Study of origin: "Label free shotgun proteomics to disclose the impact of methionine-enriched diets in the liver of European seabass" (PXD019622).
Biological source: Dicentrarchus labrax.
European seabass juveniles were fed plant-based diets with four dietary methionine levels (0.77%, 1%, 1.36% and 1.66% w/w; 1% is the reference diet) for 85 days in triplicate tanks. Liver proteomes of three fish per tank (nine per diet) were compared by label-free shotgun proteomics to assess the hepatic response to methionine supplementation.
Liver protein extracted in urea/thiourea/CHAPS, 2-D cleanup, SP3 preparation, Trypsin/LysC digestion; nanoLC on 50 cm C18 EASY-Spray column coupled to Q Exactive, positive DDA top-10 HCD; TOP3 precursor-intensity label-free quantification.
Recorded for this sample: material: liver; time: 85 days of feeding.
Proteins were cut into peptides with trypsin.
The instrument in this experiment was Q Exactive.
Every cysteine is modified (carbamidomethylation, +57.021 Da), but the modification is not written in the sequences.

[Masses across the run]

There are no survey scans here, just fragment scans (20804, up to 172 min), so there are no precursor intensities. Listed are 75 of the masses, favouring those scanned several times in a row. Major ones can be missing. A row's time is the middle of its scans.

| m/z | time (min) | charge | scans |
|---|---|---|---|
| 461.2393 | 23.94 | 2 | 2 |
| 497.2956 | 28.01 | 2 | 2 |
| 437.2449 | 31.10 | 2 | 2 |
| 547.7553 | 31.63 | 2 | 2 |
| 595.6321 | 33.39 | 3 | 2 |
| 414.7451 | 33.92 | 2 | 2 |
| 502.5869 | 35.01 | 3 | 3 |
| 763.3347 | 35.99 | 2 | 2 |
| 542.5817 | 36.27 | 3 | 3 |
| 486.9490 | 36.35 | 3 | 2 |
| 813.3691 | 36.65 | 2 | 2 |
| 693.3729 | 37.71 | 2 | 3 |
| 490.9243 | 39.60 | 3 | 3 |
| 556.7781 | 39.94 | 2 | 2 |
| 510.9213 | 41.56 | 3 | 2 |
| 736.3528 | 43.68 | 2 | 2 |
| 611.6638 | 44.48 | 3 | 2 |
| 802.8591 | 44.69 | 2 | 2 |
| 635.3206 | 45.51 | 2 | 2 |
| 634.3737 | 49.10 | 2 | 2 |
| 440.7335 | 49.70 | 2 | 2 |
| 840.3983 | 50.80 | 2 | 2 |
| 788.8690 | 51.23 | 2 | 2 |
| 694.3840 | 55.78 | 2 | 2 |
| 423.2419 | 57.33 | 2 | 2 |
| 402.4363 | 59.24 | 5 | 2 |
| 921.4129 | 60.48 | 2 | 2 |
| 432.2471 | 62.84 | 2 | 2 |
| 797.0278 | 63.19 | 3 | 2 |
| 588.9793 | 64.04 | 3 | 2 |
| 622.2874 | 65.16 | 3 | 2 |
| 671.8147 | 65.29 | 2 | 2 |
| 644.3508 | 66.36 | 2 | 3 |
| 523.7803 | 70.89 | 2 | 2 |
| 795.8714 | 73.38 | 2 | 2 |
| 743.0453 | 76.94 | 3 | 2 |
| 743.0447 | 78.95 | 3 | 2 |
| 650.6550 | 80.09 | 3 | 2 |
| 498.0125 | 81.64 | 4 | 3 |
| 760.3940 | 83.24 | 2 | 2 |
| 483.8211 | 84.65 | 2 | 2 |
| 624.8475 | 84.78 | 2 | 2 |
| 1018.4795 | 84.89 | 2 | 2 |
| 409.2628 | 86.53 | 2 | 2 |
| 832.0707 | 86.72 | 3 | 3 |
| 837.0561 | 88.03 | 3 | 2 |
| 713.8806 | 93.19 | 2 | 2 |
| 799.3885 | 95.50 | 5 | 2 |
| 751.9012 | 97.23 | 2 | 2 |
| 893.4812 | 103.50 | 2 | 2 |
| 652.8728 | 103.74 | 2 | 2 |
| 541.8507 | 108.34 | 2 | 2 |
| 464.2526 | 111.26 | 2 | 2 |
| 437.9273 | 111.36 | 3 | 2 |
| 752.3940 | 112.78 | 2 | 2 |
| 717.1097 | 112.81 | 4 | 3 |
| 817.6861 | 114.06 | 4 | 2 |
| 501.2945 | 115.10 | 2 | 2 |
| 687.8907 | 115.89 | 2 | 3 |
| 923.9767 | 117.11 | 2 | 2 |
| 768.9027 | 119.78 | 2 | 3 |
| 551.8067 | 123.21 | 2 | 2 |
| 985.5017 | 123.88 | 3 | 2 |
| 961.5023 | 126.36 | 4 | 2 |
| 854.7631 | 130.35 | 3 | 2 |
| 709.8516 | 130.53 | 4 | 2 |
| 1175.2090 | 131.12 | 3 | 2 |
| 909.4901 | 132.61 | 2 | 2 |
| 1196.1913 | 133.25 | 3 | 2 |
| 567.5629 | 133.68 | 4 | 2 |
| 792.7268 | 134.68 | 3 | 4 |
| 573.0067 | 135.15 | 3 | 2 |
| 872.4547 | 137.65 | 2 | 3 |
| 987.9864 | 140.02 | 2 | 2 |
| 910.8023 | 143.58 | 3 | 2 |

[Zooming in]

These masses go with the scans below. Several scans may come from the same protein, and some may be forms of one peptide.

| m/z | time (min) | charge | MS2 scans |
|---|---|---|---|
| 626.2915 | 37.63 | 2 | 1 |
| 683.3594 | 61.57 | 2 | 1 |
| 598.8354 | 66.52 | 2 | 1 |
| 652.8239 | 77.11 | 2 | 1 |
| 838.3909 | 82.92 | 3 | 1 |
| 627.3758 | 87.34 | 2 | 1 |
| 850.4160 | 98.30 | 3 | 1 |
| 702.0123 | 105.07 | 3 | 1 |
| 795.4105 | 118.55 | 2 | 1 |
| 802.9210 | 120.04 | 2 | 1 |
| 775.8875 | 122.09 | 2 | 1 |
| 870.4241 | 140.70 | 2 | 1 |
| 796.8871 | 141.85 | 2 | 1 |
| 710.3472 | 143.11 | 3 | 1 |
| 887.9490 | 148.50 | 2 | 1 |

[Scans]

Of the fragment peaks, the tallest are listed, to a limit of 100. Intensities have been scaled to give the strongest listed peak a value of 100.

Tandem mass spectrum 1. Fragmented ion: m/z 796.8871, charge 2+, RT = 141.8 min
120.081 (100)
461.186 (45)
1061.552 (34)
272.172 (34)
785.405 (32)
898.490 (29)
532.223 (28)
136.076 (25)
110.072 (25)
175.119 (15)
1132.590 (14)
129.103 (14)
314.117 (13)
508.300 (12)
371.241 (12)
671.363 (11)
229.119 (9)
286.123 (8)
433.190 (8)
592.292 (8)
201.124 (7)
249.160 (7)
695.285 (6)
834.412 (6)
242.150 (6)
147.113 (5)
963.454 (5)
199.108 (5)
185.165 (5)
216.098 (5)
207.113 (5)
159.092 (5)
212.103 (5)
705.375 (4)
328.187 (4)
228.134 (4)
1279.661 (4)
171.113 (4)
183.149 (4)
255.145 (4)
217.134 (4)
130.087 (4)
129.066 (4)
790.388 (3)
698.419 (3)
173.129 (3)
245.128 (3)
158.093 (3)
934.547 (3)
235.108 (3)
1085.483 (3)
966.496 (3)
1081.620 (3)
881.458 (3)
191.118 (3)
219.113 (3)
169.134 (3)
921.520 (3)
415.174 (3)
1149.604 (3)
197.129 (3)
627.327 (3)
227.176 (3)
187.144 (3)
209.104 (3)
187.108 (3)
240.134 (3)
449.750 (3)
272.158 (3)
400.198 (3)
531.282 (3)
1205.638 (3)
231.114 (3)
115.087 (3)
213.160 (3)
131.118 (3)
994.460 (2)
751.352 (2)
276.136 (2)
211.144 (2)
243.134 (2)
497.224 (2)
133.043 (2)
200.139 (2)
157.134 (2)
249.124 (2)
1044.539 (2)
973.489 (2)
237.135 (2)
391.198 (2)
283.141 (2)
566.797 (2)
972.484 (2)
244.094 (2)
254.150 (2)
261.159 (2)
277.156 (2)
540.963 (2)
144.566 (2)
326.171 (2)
Putative IDs: no peptide assigned

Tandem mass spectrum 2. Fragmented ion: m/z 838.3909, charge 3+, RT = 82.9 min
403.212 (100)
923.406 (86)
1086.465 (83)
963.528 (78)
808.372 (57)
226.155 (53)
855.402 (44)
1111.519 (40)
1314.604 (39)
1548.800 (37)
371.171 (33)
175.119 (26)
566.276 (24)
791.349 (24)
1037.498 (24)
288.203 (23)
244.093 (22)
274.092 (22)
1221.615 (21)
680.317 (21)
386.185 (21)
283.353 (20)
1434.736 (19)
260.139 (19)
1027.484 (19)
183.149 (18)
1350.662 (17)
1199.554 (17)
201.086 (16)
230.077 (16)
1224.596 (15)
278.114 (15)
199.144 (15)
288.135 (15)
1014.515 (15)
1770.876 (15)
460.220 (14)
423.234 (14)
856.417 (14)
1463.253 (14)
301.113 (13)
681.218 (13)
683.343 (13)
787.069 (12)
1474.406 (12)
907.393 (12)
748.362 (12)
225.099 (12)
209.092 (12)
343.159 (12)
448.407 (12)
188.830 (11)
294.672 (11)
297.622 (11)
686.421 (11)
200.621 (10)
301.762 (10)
Putative IDs:
1) WTTAPKPTMANDLYDQNYPMR (near certain)
Matched peaks:
175.12 → y1
403.21 → y3
566.28 → y4
680.32 → y5
808.37 → y6
923.41 → y7
1086.47 → y8
1199.55 → y9
1027.48 → y17^2
288.14 → b2
460.22 → b4
1014.52 → b9
1314.60 → b12
386.19 → y3-NH3
791.35 → y6-NH3
371.17 → b3-H2O
260.14 → a2
226.16 → int. PK
230.08 → int. ND
244.09 → int. DQ
278.11 → int. NY
301.11 → int. AND
343.16 → int. NDL

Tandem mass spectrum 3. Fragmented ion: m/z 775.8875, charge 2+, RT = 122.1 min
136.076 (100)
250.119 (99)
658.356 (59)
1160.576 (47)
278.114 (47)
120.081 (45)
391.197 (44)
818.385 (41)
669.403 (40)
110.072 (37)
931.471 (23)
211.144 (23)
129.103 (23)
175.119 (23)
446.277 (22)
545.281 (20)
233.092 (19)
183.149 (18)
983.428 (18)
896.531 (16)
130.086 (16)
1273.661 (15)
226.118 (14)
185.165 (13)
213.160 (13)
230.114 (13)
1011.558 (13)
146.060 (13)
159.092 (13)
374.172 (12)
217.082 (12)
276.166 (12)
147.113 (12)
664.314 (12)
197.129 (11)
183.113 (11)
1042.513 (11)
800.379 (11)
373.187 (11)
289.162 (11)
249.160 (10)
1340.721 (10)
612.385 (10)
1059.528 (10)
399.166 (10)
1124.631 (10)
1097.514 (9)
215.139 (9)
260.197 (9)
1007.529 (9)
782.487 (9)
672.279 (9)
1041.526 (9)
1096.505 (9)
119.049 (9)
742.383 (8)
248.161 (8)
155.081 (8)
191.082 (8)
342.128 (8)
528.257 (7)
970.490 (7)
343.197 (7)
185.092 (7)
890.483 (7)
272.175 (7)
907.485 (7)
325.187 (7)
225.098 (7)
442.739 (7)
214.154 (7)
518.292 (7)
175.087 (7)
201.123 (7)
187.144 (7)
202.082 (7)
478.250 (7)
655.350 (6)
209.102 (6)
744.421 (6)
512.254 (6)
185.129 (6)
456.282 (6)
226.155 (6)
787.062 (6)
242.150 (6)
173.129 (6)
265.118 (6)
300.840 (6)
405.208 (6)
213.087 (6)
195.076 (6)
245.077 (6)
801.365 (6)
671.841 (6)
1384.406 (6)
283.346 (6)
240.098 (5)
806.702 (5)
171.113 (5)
Putative IDs:
1) NYLTQICPDWLK (near certain)
Matched peaks:
147.11 → y1
260.20 → y2
446.28 → y3
658.36 → y5
818.39 → y6
931.47 → y7
1059.53 → y8
1160.58 → y9
1273.66 → y10
278.11 → b2
391.20 → b3
129.10 → y1-H2O
130.09 → y1-NH3
800.38 → y6-H2O
801.37 → y6-NH3
1041.53 → y8-H2O
373.19 → b3-H2O
374.17 → b3-NH3
250.12 → a2
185.09 → int. PD-CO
187.14 → int. LT-CO
197.13 → int. LT-H2O
213.09 → int. PD
214.15 → int. QI-CO
215.14 → int. LT
230.11 → int. TQ
242.15 → int. QI
325.19 → int. LTQ-H2O
343.20 → int. LTQ
399.17 → int. PDW
456.28 → int. LTQI
512.25 → int. PDWL
136.08 → imm. Y
159.09 → imm. W

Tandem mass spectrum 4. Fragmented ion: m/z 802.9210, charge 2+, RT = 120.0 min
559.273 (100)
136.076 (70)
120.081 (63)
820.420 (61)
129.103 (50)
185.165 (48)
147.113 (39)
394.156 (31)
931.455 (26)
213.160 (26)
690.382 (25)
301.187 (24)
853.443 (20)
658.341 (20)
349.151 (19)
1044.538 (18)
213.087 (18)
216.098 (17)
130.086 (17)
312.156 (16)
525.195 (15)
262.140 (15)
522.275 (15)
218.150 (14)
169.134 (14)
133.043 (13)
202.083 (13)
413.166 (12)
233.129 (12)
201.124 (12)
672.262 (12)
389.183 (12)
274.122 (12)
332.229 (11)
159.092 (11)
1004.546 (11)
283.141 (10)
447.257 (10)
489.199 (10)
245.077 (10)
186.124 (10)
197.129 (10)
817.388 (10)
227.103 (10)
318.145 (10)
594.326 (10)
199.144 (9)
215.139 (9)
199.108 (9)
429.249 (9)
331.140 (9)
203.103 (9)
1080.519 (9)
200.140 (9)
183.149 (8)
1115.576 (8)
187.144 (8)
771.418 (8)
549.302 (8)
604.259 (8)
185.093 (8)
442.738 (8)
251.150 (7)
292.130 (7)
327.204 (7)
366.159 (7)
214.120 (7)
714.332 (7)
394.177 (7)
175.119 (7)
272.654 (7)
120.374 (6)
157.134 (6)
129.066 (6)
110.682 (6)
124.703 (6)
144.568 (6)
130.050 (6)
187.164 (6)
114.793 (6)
Putative IDs:
1) IVNSFLCLVPDEAK (near certain)
Matched peaks:
147.11 → y1
218.15 → y2
559.27 → y5
658.34 → y6
771.42 → y7
931.46 → y8
1044.54 → y9
213.16 → b2
327.20 → b3
129.10 → y1-H2O
130.09 → y1-NH3
200.14 → y2-H2O
201.12 → y2-NH3
817.39 → b7-NH3
185.17 → a2
312.16 → int. VPD
331.14 → int. NSF-H2O
349.15 → int. NSF
413.17 → int. PDEA
120.08 → imm. F
133.04 → imm. C(cam)

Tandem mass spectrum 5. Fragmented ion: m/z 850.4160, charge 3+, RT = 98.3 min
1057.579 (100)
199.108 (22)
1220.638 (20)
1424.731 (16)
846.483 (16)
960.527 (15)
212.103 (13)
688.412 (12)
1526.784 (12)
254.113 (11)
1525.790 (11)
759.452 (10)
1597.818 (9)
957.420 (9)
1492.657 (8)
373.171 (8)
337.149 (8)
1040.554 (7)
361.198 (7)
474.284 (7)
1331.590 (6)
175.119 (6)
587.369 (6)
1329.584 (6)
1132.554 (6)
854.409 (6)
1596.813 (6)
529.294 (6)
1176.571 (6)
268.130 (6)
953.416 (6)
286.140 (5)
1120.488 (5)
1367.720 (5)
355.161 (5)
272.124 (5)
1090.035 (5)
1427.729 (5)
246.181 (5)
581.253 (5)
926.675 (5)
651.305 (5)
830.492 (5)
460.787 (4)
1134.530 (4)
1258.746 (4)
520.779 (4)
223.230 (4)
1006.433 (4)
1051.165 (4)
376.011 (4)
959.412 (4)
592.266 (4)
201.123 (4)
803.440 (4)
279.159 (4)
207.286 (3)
Putative IDs:
1) TPSSPVSCHATGFYPNSATLIWR (near certain)
Matched peaks:
175.12 → y1
361.20 → y2
474.28 → y3
587.37 → y4
688.41 → y5
759.45 → y6
846.48 → y7
960.53 → y8
1057.58 → y9
529.29 → y9^2
1220.64 → y10
1367.72 → y11
1424.73 → y12
1525.79 → y13
1596.81 → y14
1132.55 → y20^2
199.11 → b2
286.14 → b3
373.17 → b4
953.42 → b9
1329.58 → b13
1492.66 → b14
1040.55 → y9-NH3
520.78 → y9-NH3^2
268.13 → b3-H2O
355.16 → b4-H2O
1006.43 → b10-H2O
212.10 → int. PN
254.11 → int. PSS-H2O
272.12 → int. PSS
581.25 → int. PVSCH
1526.78 → y13 13C
1597.82 → y14 13C

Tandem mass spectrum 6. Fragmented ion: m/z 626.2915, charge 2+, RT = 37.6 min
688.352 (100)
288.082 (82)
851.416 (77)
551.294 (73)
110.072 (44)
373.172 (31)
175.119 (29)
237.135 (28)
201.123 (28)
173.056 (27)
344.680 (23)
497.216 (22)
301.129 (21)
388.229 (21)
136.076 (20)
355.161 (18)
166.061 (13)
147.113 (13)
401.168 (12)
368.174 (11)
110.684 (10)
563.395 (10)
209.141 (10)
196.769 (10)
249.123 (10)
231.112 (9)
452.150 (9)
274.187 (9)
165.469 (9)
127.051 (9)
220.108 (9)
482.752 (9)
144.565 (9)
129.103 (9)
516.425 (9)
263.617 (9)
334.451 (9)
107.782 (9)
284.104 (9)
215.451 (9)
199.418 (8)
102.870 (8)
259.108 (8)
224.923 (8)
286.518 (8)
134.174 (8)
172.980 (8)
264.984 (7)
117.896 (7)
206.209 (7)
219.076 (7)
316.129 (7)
Putative IDs:
1) GDDIYHYNVR (near certain)
Matched peaks:
175.12 → y1
274.19 → y2
388.23 → y3
551.29 → y4
688.35 → y5
344.68 → y5^2
851.42 → y6
482.75 → y7^2
173.06 → b2
288.08 → b3
401.17 → b4
373.17 → a4
301.13 → int. YH
110.07 → imm. H
136.08 → imm. Y

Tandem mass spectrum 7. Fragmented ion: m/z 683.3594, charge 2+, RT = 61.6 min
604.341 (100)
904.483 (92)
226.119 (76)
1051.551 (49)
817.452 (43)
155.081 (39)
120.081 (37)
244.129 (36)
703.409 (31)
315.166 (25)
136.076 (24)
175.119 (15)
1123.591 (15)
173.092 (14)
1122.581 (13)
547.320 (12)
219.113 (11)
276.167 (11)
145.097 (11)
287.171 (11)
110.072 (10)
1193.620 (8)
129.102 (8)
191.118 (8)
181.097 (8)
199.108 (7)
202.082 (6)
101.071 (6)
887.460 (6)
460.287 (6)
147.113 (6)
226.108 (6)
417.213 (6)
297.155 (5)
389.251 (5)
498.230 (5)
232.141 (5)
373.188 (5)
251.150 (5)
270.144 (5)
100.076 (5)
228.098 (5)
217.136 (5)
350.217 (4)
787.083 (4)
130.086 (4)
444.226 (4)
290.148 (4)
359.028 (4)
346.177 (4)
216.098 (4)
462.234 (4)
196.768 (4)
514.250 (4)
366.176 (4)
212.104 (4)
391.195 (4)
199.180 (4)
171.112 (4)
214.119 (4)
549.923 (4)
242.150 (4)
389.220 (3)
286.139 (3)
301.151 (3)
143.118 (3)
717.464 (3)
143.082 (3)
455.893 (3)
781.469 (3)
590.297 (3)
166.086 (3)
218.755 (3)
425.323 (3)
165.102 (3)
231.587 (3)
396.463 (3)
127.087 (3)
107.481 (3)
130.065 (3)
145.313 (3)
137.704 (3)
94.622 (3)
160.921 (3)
Putative IDs:
1) ATAAFSNVGSAITR (near certain)
Matched peaks:
175.12 → y1
276.17 → y2
389.25 → y3
460.29 → y4
547.32 → y5
604.34 → y6
703.41 → y7
817.45 → y8
904.48 → y9
1051.55 → y10
1122.58 → y11
1193.62 → y12
173.09 → b2
244.13 → b3
315.17 → b4
462.23 → b5
887.46 → y9-NH3
155.08 → b2-H2O
226.12 → b3-H2O
297.16 → b4-H2O
444.23 → b5-H2O
145.10 → a2
287.17 → a4
143.08 → int. AA
191.12 → int. AF-CO
202.08 → int. SN
214.12 → int. NV
216.10 → int. GSA
219.11 → int. AF
290.15 → int. AAF
301.15 → int. SNV
391.20 → int. TAAF
120.08 → imm. F
1123.59 → y11 13C

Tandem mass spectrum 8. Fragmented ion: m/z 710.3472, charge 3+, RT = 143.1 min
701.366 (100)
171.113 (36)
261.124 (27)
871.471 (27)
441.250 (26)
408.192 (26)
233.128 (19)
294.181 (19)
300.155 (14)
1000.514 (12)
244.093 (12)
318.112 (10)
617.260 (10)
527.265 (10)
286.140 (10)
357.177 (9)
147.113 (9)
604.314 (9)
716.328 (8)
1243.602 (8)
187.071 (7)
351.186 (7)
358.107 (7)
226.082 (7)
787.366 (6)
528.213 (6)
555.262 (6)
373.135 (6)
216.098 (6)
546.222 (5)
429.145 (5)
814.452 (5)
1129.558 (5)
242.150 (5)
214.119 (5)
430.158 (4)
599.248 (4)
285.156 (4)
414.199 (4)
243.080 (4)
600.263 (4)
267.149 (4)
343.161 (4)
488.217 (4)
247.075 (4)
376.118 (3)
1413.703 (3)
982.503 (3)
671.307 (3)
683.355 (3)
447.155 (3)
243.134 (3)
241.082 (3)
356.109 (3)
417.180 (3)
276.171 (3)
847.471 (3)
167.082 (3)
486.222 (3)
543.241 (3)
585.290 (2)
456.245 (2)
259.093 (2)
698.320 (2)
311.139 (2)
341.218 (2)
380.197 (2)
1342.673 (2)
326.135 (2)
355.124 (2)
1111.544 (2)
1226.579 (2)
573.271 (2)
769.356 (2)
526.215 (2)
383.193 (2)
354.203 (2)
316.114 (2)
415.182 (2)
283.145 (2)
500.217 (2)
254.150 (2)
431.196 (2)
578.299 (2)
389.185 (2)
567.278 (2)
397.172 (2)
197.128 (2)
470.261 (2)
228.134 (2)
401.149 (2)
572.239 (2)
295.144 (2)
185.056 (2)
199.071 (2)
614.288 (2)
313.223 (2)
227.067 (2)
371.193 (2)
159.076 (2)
Putative IDs:
1) GLEMDAVAVNEEGIPYFFK (near certain)
Matched peaks:
147.11 → y1
294.18 → y2
441.25 → y3
604.31 → y4
701.37 → y5
351.19 → y5^2
814.45 → y6
871.47 → y7
1000.51 → y8
1129.56 → y9
1243.60 → y10
1342.67 → y11
1413.70 → y12
171.11 → b2
300.16 → b3
431.20 → b4
546.22 → b5
617.26 → b6
716.33 → b7
787.37 → b8
276.17 → y2-H2O
982.50 → y8-H2O
1111.54 → y9-H2O
1226.58 → y10-NH3
528.21 → b5-H2O
599.25 → b6-H2O
698.32 → b7-H2O
769.36 → b8-H2O
159.08 → int. DA-CO
187.07 → int. DA
214.12 → int. VN
216.10 → int. NE-CO
226.08 → int. NE-H2O
233.13 → int. PY-CO
241.08 → int. EE-H2O
242.15 → int. AVA
243.13 → int. LE
244.09 → int. NE
247.08 → int. MD
259.09 → int. EE
261.12 → int. PY
267.15 → int. FF-CO
283.15 → int. YF-CO
285.16 → int. AVN
286.14 → int. DAV
295.14 → int. FF
311.14 → int. YF
316.11 → int. EEG
318.11 → int. MDA
341.22 → int. AVAV
343.16 → int. VNE
355.12 → int. NEE-H2O
357.18 → int. DAVA
358.11 → int. EMD-H2O
373.14 → int. NEE
376.12 → int. EMD
408.19 → int. PYF
414.20 → int. AVNE
417.18 → int. MDAV
430.16 → int. NEEG
447.16 → int. EMDA
555.26 → int. PYFF

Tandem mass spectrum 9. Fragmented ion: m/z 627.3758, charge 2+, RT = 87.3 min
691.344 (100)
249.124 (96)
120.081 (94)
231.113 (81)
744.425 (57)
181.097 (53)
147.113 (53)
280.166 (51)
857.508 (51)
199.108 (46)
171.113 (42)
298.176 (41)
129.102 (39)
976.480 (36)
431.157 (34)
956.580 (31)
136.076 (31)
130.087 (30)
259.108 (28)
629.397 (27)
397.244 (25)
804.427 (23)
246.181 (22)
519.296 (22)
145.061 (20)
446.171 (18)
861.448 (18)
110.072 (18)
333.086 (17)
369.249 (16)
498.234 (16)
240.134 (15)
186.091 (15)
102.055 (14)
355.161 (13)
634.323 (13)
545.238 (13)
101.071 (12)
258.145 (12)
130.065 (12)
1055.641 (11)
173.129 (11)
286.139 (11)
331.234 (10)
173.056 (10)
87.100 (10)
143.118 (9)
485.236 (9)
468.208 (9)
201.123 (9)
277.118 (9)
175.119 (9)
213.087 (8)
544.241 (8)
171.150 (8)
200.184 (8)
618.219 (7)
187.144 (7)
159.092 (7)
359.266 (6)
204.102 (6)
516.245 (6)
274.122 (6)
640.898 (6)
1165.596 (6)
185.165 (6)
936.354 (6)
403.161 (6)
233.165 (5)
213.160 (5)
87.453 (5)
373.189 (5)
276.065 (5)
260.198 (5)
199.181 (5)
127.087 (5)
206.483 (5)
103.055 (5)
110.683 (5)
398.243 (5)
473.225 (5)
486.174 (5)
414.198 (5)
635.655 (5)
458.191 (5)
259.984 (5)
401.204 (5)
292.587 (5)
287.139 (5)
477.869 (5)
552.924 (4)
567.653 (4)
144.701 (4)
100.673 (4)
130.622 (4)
Putative IDs: no confident match

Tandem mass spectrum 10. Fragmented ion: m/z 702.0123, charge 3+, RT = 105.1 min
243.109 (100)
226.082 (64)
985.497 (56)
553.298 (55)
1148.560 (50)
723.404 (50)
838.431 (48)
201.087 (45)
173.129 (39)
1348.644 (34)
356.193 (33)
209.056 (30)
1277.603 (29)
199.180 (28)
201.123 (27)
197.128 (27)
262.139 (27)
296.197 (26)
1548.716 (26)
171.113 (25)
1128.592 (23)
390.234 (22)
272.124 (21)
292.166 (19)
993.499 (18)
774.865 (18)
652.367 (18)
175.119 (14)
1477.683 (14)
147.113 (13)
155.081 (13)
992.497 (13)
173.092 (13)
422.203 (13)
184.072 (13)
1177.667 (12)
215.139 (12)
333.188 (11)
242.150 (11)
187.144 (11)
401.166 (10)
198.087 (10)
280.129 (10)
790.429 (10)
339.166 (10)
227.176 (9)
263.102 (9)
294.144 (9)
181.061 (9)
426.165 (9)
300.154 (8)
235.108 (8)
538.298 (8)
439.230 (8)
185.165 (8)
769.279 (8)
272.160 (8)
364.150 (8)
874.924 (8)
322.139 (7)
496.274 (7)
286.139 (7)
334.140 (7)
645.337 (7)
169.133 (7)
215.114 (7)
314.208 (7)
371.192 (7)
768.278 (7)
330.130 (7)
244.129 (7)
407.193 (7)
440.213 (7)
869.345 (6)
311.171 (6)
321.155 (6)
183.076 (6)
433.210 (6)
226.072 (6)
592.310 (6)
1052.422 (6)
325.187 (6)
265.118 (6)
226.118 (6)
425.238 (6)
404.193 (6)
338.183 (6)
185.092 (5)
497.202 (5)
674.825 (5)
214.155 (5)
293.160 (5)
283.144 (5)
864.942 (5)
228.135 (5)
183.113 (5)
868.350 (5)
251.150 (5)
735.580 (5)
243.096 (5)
Putative IDs:
1) NQLTVAEAEYFDAVYKDK (near certain)
Matched peaks:
147.11 → y1
262.14 → y2
390.23 → y3
553.30 → y4
652.37 → y5
723.40 → y6
838.43 → y7
985.50 → y8
1148.56 → y9
1277.60 → y10
1348.64 → y11
674.83 → y11^2
1477.68 → y12
1548.72 → y13
774.87 → y13^2
874.92 → y15^2
243.11 → b2
356.19 → b3
244.13 → y2-H2O
226.08 → b2-NH3
338.18 → b3-H2O
339.17 → b3-NH3
439.23 → b4-H2O
440.21 → b4-NH3
538.30 → b5-H2O
215.11 → a2
171.11 → int. VA
173.09 → int. AE-CO
173.13 → int. TV-CO
183.08 → int. AE-H2O
183.11 → int. TV-H2O
187.14 → int. LT-CO
197.13 → int. LT-H2O
201.09 → int. AE
201.12 → int. TV
214.16 → int. QL-CO
215.14 → int. LT
235.11 → int. FD-CO
242.15 → int. QL
263.10 → int. FD
272.12 → int. AEA
272.16 → int. TVA
286.14 → int. DAV
292.17 → int. YK
296.20 → int. LTV-H2O
300.15 → int. VAE
314.21 → int. LTV
330.13 → int. EAE
334.14 → int. FDA
364.15 → int. AEY
371.19 → int. VAEA
401.17 → int. AEAE
407.19 → int. YKD
426.17 → int. YFD
433.21 → int. FDAV
497.20 → int. YFDA

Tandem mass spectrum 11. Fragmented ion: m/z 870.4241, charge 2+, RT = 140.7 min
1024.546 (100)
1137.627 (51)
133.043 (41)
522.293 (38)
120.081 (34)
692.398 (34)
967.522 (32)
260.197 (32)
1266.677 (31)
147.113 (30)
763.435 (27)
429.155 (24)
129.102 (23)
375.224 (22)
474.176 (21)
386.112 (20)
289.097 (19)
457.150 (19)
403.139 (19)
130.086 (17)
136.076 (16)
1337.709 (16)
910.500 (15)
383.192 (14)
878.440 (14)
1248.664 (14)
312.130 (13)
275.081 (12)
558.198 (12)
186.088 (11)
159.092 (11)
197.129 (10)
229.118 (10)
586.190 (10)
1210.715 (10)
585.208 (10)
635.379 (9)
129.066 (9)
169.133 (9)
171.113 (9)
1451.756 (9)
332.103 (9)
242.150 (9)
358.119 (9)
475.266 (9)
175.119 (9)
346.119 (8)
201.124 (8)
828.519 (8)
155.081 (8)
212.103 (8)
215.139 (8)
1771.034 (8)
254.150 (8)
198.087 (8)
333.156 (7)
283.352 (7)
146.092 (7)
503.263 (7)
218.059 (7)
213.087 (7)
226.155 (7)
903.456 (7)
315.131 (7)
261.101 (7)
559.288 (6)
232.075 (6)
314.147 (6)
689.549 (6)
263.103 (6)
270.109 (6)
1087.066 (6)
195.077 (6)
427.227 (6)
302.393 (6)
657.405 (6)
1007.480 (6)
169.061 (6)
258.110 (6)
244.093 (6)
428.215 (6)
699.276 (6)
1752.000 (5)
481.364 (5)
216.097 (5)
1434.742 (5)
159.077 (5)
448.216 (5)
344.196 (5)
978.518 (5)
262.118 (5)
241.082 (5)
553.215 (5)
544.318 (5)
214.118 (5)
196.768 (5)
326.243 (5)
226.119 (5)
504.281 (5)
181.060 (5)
Putative IDs:
1) AGCNAELGGFAGLFDLK (near certain)
Matched peaks:
147.11 → y1
260.20 → y2
375.22 → y3
522.29 → y4
635.38 → y5
692.40 → y6
763.44 → y7
910.50 → y8
967.52 → y9
1024.55 → y10
1137.63 → y11
1266.68 → y12
1337.71 → y13
1451.76 → y14
129.07 → b2
289.10 → b3
403.14 → b4
474.18 → b5
129.10 → y1-H2O
130.09 → y1-NH3
504.28 → y4-H2O
1248.66 → y12-H2O
386.11 → b4-NH3
457.15 → b5-NH3
585.21 → b6-H2O
586.19 → b6-NH3
699.28 → b7-NH3
261.10 → a3
171.11 → int. LG
186.09 → int. NA
201.12 → int. DL-CO
218.06 → int. GC
229.12 → int. DL
242.15 → int. AGL
262.12 → int. GGF
263.10 → int. FD
275.08 → int. CN
315.13 → int. NAE
332.10 → int. GCN
333.16 → int. GGFA
346.12 → int. CNA
428.22 → int. NAEL
120.08 → imm. F
133.04 → imm. C(cam)

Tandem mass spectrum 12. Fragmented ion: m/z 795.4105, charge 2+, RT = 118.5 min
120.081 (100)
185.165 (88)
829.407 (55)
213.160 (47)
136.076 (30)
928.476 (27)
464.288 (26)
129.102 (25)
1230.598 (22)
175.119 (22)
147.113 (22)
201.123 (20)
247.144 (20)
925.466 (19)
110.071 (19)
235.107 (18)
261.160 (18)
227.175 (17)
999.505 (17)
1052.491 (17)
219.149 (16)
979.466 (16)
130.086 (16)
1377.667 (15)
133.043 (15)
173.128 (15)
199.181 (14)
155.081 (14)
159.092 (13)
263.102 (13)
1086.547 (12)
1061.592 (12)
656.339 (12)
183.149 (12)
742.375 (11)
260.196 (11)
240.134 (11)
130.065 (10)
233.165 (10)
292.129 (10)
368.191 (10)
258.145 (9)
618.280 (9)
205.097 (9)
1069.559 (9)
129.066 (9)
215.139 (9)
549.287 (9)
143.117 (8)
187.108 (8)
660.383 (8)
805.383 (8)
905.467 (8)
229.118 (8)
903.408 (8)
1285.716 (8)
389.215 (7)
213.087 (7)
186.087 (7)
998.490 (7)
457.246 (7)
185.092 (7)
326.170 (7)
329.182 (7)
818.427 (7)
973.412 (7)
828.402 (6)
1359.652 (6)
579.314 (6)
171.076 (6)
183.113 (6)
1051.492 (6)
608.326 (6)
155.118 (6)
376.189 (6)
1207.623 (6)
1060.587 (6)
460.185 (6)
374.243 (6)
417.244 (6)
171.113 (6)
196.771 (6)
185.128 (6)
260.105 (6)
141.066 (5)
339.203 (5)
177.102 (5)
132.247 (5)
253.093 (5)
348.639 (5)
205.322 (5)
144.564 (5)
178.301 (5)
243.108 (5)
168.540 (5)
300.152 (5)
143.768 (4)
Putative IDs:
1) LVFGSSAVSYN(+0.98)GFLK (near certain)
Matched peaks:
147.11 → y1
260.20 → y2
464.29 → y4
579.31 → y5
742.38 → y6
829.41 → y7
928.48 → y8
999.51 → y9
1086.55 → y10
1230.60 → y12
1377.67 → y13
213.16 → b2
129.10 → y1-H2O
130.09 → y1-NH3
1359.65 → y13-H2O
185.17 → a2
143.12 → int. AV-CO
171.11 → int. AV
177.10 → int. FG-CO
187.11 → int. VS
205.10 → int. FG
219.15 → int. VF-CO
233.17 → int. FL-CO
240.13 → int. SAV-H2O
247.14 → int. VF
258.15 → int. SAV
261.16 → int. FL
292.13 → int. FGS
120.08 → imm. F
136.08 → imm. Y

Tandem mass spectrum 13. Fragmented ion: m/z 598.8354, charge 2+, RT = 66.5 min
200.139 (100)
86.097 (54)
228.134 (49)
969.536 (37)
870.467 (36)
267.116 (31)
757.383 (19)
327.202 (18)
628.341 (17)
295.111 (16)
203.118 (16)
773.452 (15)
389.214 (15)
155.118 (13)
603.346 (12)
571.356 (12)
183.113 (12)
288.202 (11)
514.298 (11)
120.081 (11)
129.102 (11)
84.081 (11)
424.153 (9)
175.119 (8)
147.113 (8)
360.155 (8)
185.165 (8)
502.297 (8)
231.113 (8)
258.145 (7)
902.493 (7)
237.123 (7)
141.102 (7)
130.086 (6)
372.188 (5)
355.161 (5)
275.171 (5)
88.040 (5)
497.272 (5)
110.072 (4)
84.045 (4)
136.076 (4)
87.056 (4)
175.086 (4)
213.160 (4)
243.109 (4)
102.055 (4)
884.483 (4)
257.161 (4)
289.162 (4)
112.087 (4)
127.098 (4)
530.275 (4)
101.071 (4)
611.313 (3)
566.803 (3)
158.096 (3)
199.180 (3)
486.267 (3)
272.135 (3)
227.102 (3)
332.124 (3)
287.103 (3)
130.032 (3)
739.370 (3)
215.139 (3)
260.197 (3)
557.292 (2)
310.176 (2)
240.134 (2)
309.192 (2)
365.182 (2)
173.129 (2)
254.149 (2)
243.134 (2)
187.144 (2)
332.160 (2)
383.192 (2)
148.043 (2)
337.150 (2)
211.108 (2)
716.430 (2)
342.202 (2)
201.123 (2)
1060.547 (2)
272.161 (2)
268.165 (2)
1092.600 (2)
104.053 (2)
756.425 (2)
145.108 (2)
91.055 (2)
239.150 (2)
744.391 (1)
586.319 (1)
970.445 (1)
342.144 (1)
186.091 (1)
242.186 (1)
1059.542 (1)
Putative IDs:
1) NIVLENPEIR (near certain)
Matched peaks:
175.12 → y1
288.20 → y2
514.30 → y4
628.34 → y5
757.38 → y6
870.47 → y7
969.54 → y8
228.13 → b2
327.20 → b3
497.27 → y4-NH3
611.31 → y5-NH3
739.37 → y6-H2O
211.11 → b2-NH3
309.19 → b3-H2O
310.18 → b3-NH3
87.06 → a1
200.14 → a2
185.17 → int. IV-CO
213.16 → int. IV
215.14 → int. LE-CO
227.10 → int. PE
243.13 → int. LE
342.20 → int. VLE
84.05 → imm. E-H2O
86.10 → imm. L/I
102.06 → imm. E
112.09 → imm. R-NH3
Probably co-isolated: M(+15.99)FEGLTLNQK/2 at m/z 598.80, with y1 147.11, y2 275.17, b2 295.11, y3 389.21, b3 424.15, y4 502.30, y5 603.35, y6 716.43, y7 773.45, y8 902.49

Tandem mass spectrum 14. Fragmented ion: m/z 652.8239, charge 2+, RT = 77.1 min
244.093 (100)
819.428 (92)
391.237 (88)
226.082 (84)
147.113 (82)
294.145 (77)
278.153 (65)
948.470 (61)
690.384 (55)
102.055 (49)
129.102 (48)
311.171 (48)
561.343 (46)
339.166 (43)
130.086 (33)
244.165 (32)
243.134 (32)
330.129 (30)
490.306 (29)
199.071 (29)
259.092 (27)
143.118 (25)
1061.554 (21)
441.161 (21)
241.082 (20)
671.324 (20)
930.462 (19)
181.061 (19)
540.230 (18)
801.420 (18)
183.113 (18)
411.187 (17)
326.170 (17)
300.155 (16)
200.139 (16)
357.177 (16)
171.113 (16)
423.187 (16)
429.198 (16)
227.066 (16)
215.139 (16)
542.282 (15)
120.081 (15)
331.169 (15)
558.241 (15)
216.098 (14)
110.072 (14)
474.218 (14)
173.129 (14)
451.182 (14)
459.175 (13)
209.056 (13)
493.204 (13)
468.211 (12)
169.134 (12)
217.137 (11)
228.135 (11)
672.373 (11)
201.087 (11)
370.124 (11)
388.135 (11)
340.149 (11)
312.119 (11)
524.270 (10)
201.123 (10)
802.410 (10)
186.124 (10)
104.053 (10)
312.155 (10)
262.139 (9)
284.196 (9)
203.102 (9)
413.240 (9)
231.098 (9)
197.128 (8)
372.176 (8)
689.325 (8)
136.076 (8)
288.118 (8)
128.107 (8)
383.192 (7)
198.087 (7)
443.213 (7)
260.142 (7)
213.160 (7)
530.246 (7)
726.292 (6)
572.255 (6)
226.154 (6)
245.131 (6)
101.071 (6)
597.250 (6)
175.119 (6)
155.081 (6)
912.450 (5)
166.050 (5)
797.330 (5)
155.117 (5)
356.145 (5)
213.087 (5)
Putative IDs:
1) ENLEEEAVLMK (near certain)
Matched peaks:
147.11 → y1
278.15 → y2
391.24 → y3
490.31 → y4
561.34 → y5
690.38 → y6
819.43 → y7
948.47 → y8
1061.55 → y9
244.09 → b2
357.18 → b3
129.10 → y1-H2O
130.09 → y1-NH3
260.14 → y2-H2O
672.37 → y6-H2O
801.42 → y7-H2O
930.46 → y8-H2O
226.08 → b2-H2O
227.07 → b2-NH3
339.17 → b3-H2O
340.15 → b3-NH3
468.21 → b4-H2O
597.25 → b5-H2O
726.29 → b6-H2O
797.33 → b7-H2O
102.06 → a1
216.10 → a2
143.12 → int. AV-CO
171.11 → int. AV
200.14 → int. NL-CO
201.09 → int. EA
213.16 → int. VL
215.14 → int. LE-CO
217.14 → int. LM-CO
228.14 → int. NL
231.10 → int. EE-CO
241.08 → int. EE-H2O
243.13 → int. LE
245.13 → int. LM
259.09 → int. EE
284.20 → int. AVL
300.16 → int. EAV
312.12 → int. EEA-H2O
330.13 → int. EEA
370.12 → int. EEE-H2O
372.18 → int. LEE
388.14 → int. EEE
413.24 → int. EAVL
429.20 → int. EEAV
459.18 → int. EEEA
104.05 → imm. M

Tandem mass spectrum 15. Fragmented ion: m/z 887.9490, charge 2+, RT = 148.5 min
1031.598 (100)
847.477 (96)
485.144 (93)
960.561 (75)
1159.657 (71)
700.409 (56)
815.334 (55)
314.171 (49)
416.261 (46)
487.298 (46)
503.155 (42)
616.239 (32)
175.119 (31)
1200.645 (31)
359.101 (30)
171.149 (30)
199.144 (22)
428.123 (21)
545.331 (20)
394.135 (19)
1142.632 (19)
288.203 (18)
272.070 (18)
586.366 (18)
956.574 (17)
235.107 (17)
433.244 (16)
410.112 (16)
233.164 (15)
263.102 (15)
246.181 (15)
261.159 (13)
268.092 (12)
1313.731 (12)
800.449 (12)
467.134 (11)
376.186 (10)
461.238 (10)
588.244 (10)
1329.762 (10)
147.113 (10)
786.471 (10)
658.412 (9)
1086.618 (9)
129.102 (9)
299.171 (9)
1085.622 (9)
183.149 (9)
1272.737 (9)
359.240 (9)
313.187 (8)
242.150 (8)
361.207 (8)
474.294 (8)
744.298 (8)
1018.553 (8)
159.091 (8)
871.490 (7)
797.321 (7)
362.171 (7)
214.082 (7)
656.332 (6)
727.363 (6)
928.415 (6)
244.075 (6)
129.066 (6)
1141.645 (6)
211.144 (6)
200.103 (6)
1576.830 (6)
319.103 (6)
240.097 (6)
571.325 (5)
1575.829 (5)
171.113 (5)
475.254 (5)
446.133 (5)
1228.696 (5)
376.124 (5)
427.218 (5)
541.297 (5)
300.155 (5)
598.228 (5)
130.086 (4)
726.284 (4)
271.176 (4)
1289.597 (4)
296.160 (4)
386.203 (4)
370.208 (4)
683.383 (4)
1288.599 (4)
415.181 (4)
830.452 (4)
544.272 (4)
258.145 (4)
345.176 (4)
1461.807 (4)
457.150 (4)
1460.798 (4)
Putative IDs:
1) (-17.03)-QCSSGLQALFNVAGAIR (near certain)
Matched peaks:
175.12 → y1
288.20 → y2
359.24 → y3
416.26 → y4
487.30 → y5
586.37 → y6
700.41 → y7
847.48 → y8
960.56 → y9
1031.60 → y10
1159.66 → y11
1272.74 → y12
1329.76 → y13
272.07 → b2
359.10 → b3
446.13 → b4
503.16 → b5
616.24 → b6
744.30 → b7
815.33 → b8
928.42 → b9
1288.60 → b12
271.18 → y2-NH3
683.38 → y7-NH3
830.45 → y8-NH3
1142.63 → y11-NH3
428.12 → b4-H2O
485.14 → b5-H2O
598.23 → b6-H2O
726.28 → b7-H2O
797.32 → b8-H2O
244.08 → a2
588.24 → a6
129.07 → int. AG
171.11 → int. GL
200.10 → int. QA
233.16 → int. LF-CO
242.15 → int. LQ
258.15 → int. SGL
261.16 → int. LF
299.17 → int. GLQ
313.19 → int. LQA
345.18 → int. SSGL
370.21 → int. GLQA
386.20 → int. SGLQ
1289.60 → b12 13C

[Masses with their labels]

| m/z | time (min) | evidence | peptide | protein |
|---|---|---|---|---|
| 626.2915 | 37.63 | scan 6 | GDDIYHYNVR | Wap65 |
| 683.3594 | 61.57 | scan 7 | ATAAFSNVGSAITR | tpd52 |
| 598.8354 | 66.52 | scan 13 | NIVLENPEIR | TGM2 |
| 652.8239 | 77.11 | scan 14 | ENLEEEAVLMK | ndufa13 |
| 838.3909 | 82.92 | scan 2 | WTTAPKPTMANDLYDQNYPMR | Glycine amidinotransferase (A0A8C4DNE3) |
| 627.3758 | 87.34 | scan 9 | unassigned | - |
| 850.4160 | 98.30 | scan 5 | TPSSPVSCHATGFYPNSATLIWR | Dila-UA |
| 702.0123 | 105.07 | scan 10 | NQLTVAEAEYFDAVYKDK | Sulfotransferase (A0A8C4HRN8) |
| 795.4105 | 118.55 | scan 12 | LVFGSSAVSYN(+0.98)GFLK | TGM2 |
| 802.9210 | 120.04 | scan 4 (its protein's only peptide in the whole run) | IVNSFLCLVPDEAK | FHF complex subunit HOOK-interacting protein C-terminal domain-containing protein (A0A8C4IC25) (rests on one peptide) |
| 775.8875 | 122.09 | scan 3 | NYLTQICPDWLK | Dila-UA |
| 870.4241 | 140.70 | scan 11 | AGCNAELGGFAGLFDLK | Trifunctional purine biosynthetic protein adenosine-3 (A0A8C4GQ34) |
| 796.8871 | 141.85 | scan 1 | unassigned | - |
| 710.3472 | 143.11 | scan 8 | GLEMDAVAVNEEGIPYFFK | Wap65 |
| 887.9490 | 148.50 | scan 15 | (-17.03)-QCSSGLQALFNVAGAIR | 3-ketoacyl-CoA thiolase B, peroxisomal (A0A8P4GCH1) |

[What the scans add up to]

- Scans 3 and 5: 2 peptides of MHC class Ia antigen (Dila-UA, G9BBU6). These scans cover residues 177-188 and 212-234 of its 355 residues.
- Scans 6 and 8: 2 peptides of Hemopexin (Wap65, A1YTM9). These scans cover residues 33-51 and 156-165 of its 427 residues.
- Scans 12 and 13: 2 peptides of protein-glutamine gamma-glutamyltransferase (TGM2, E6ZFH4). These scans cover residues 400-414 and 474-483 of its 580 residues.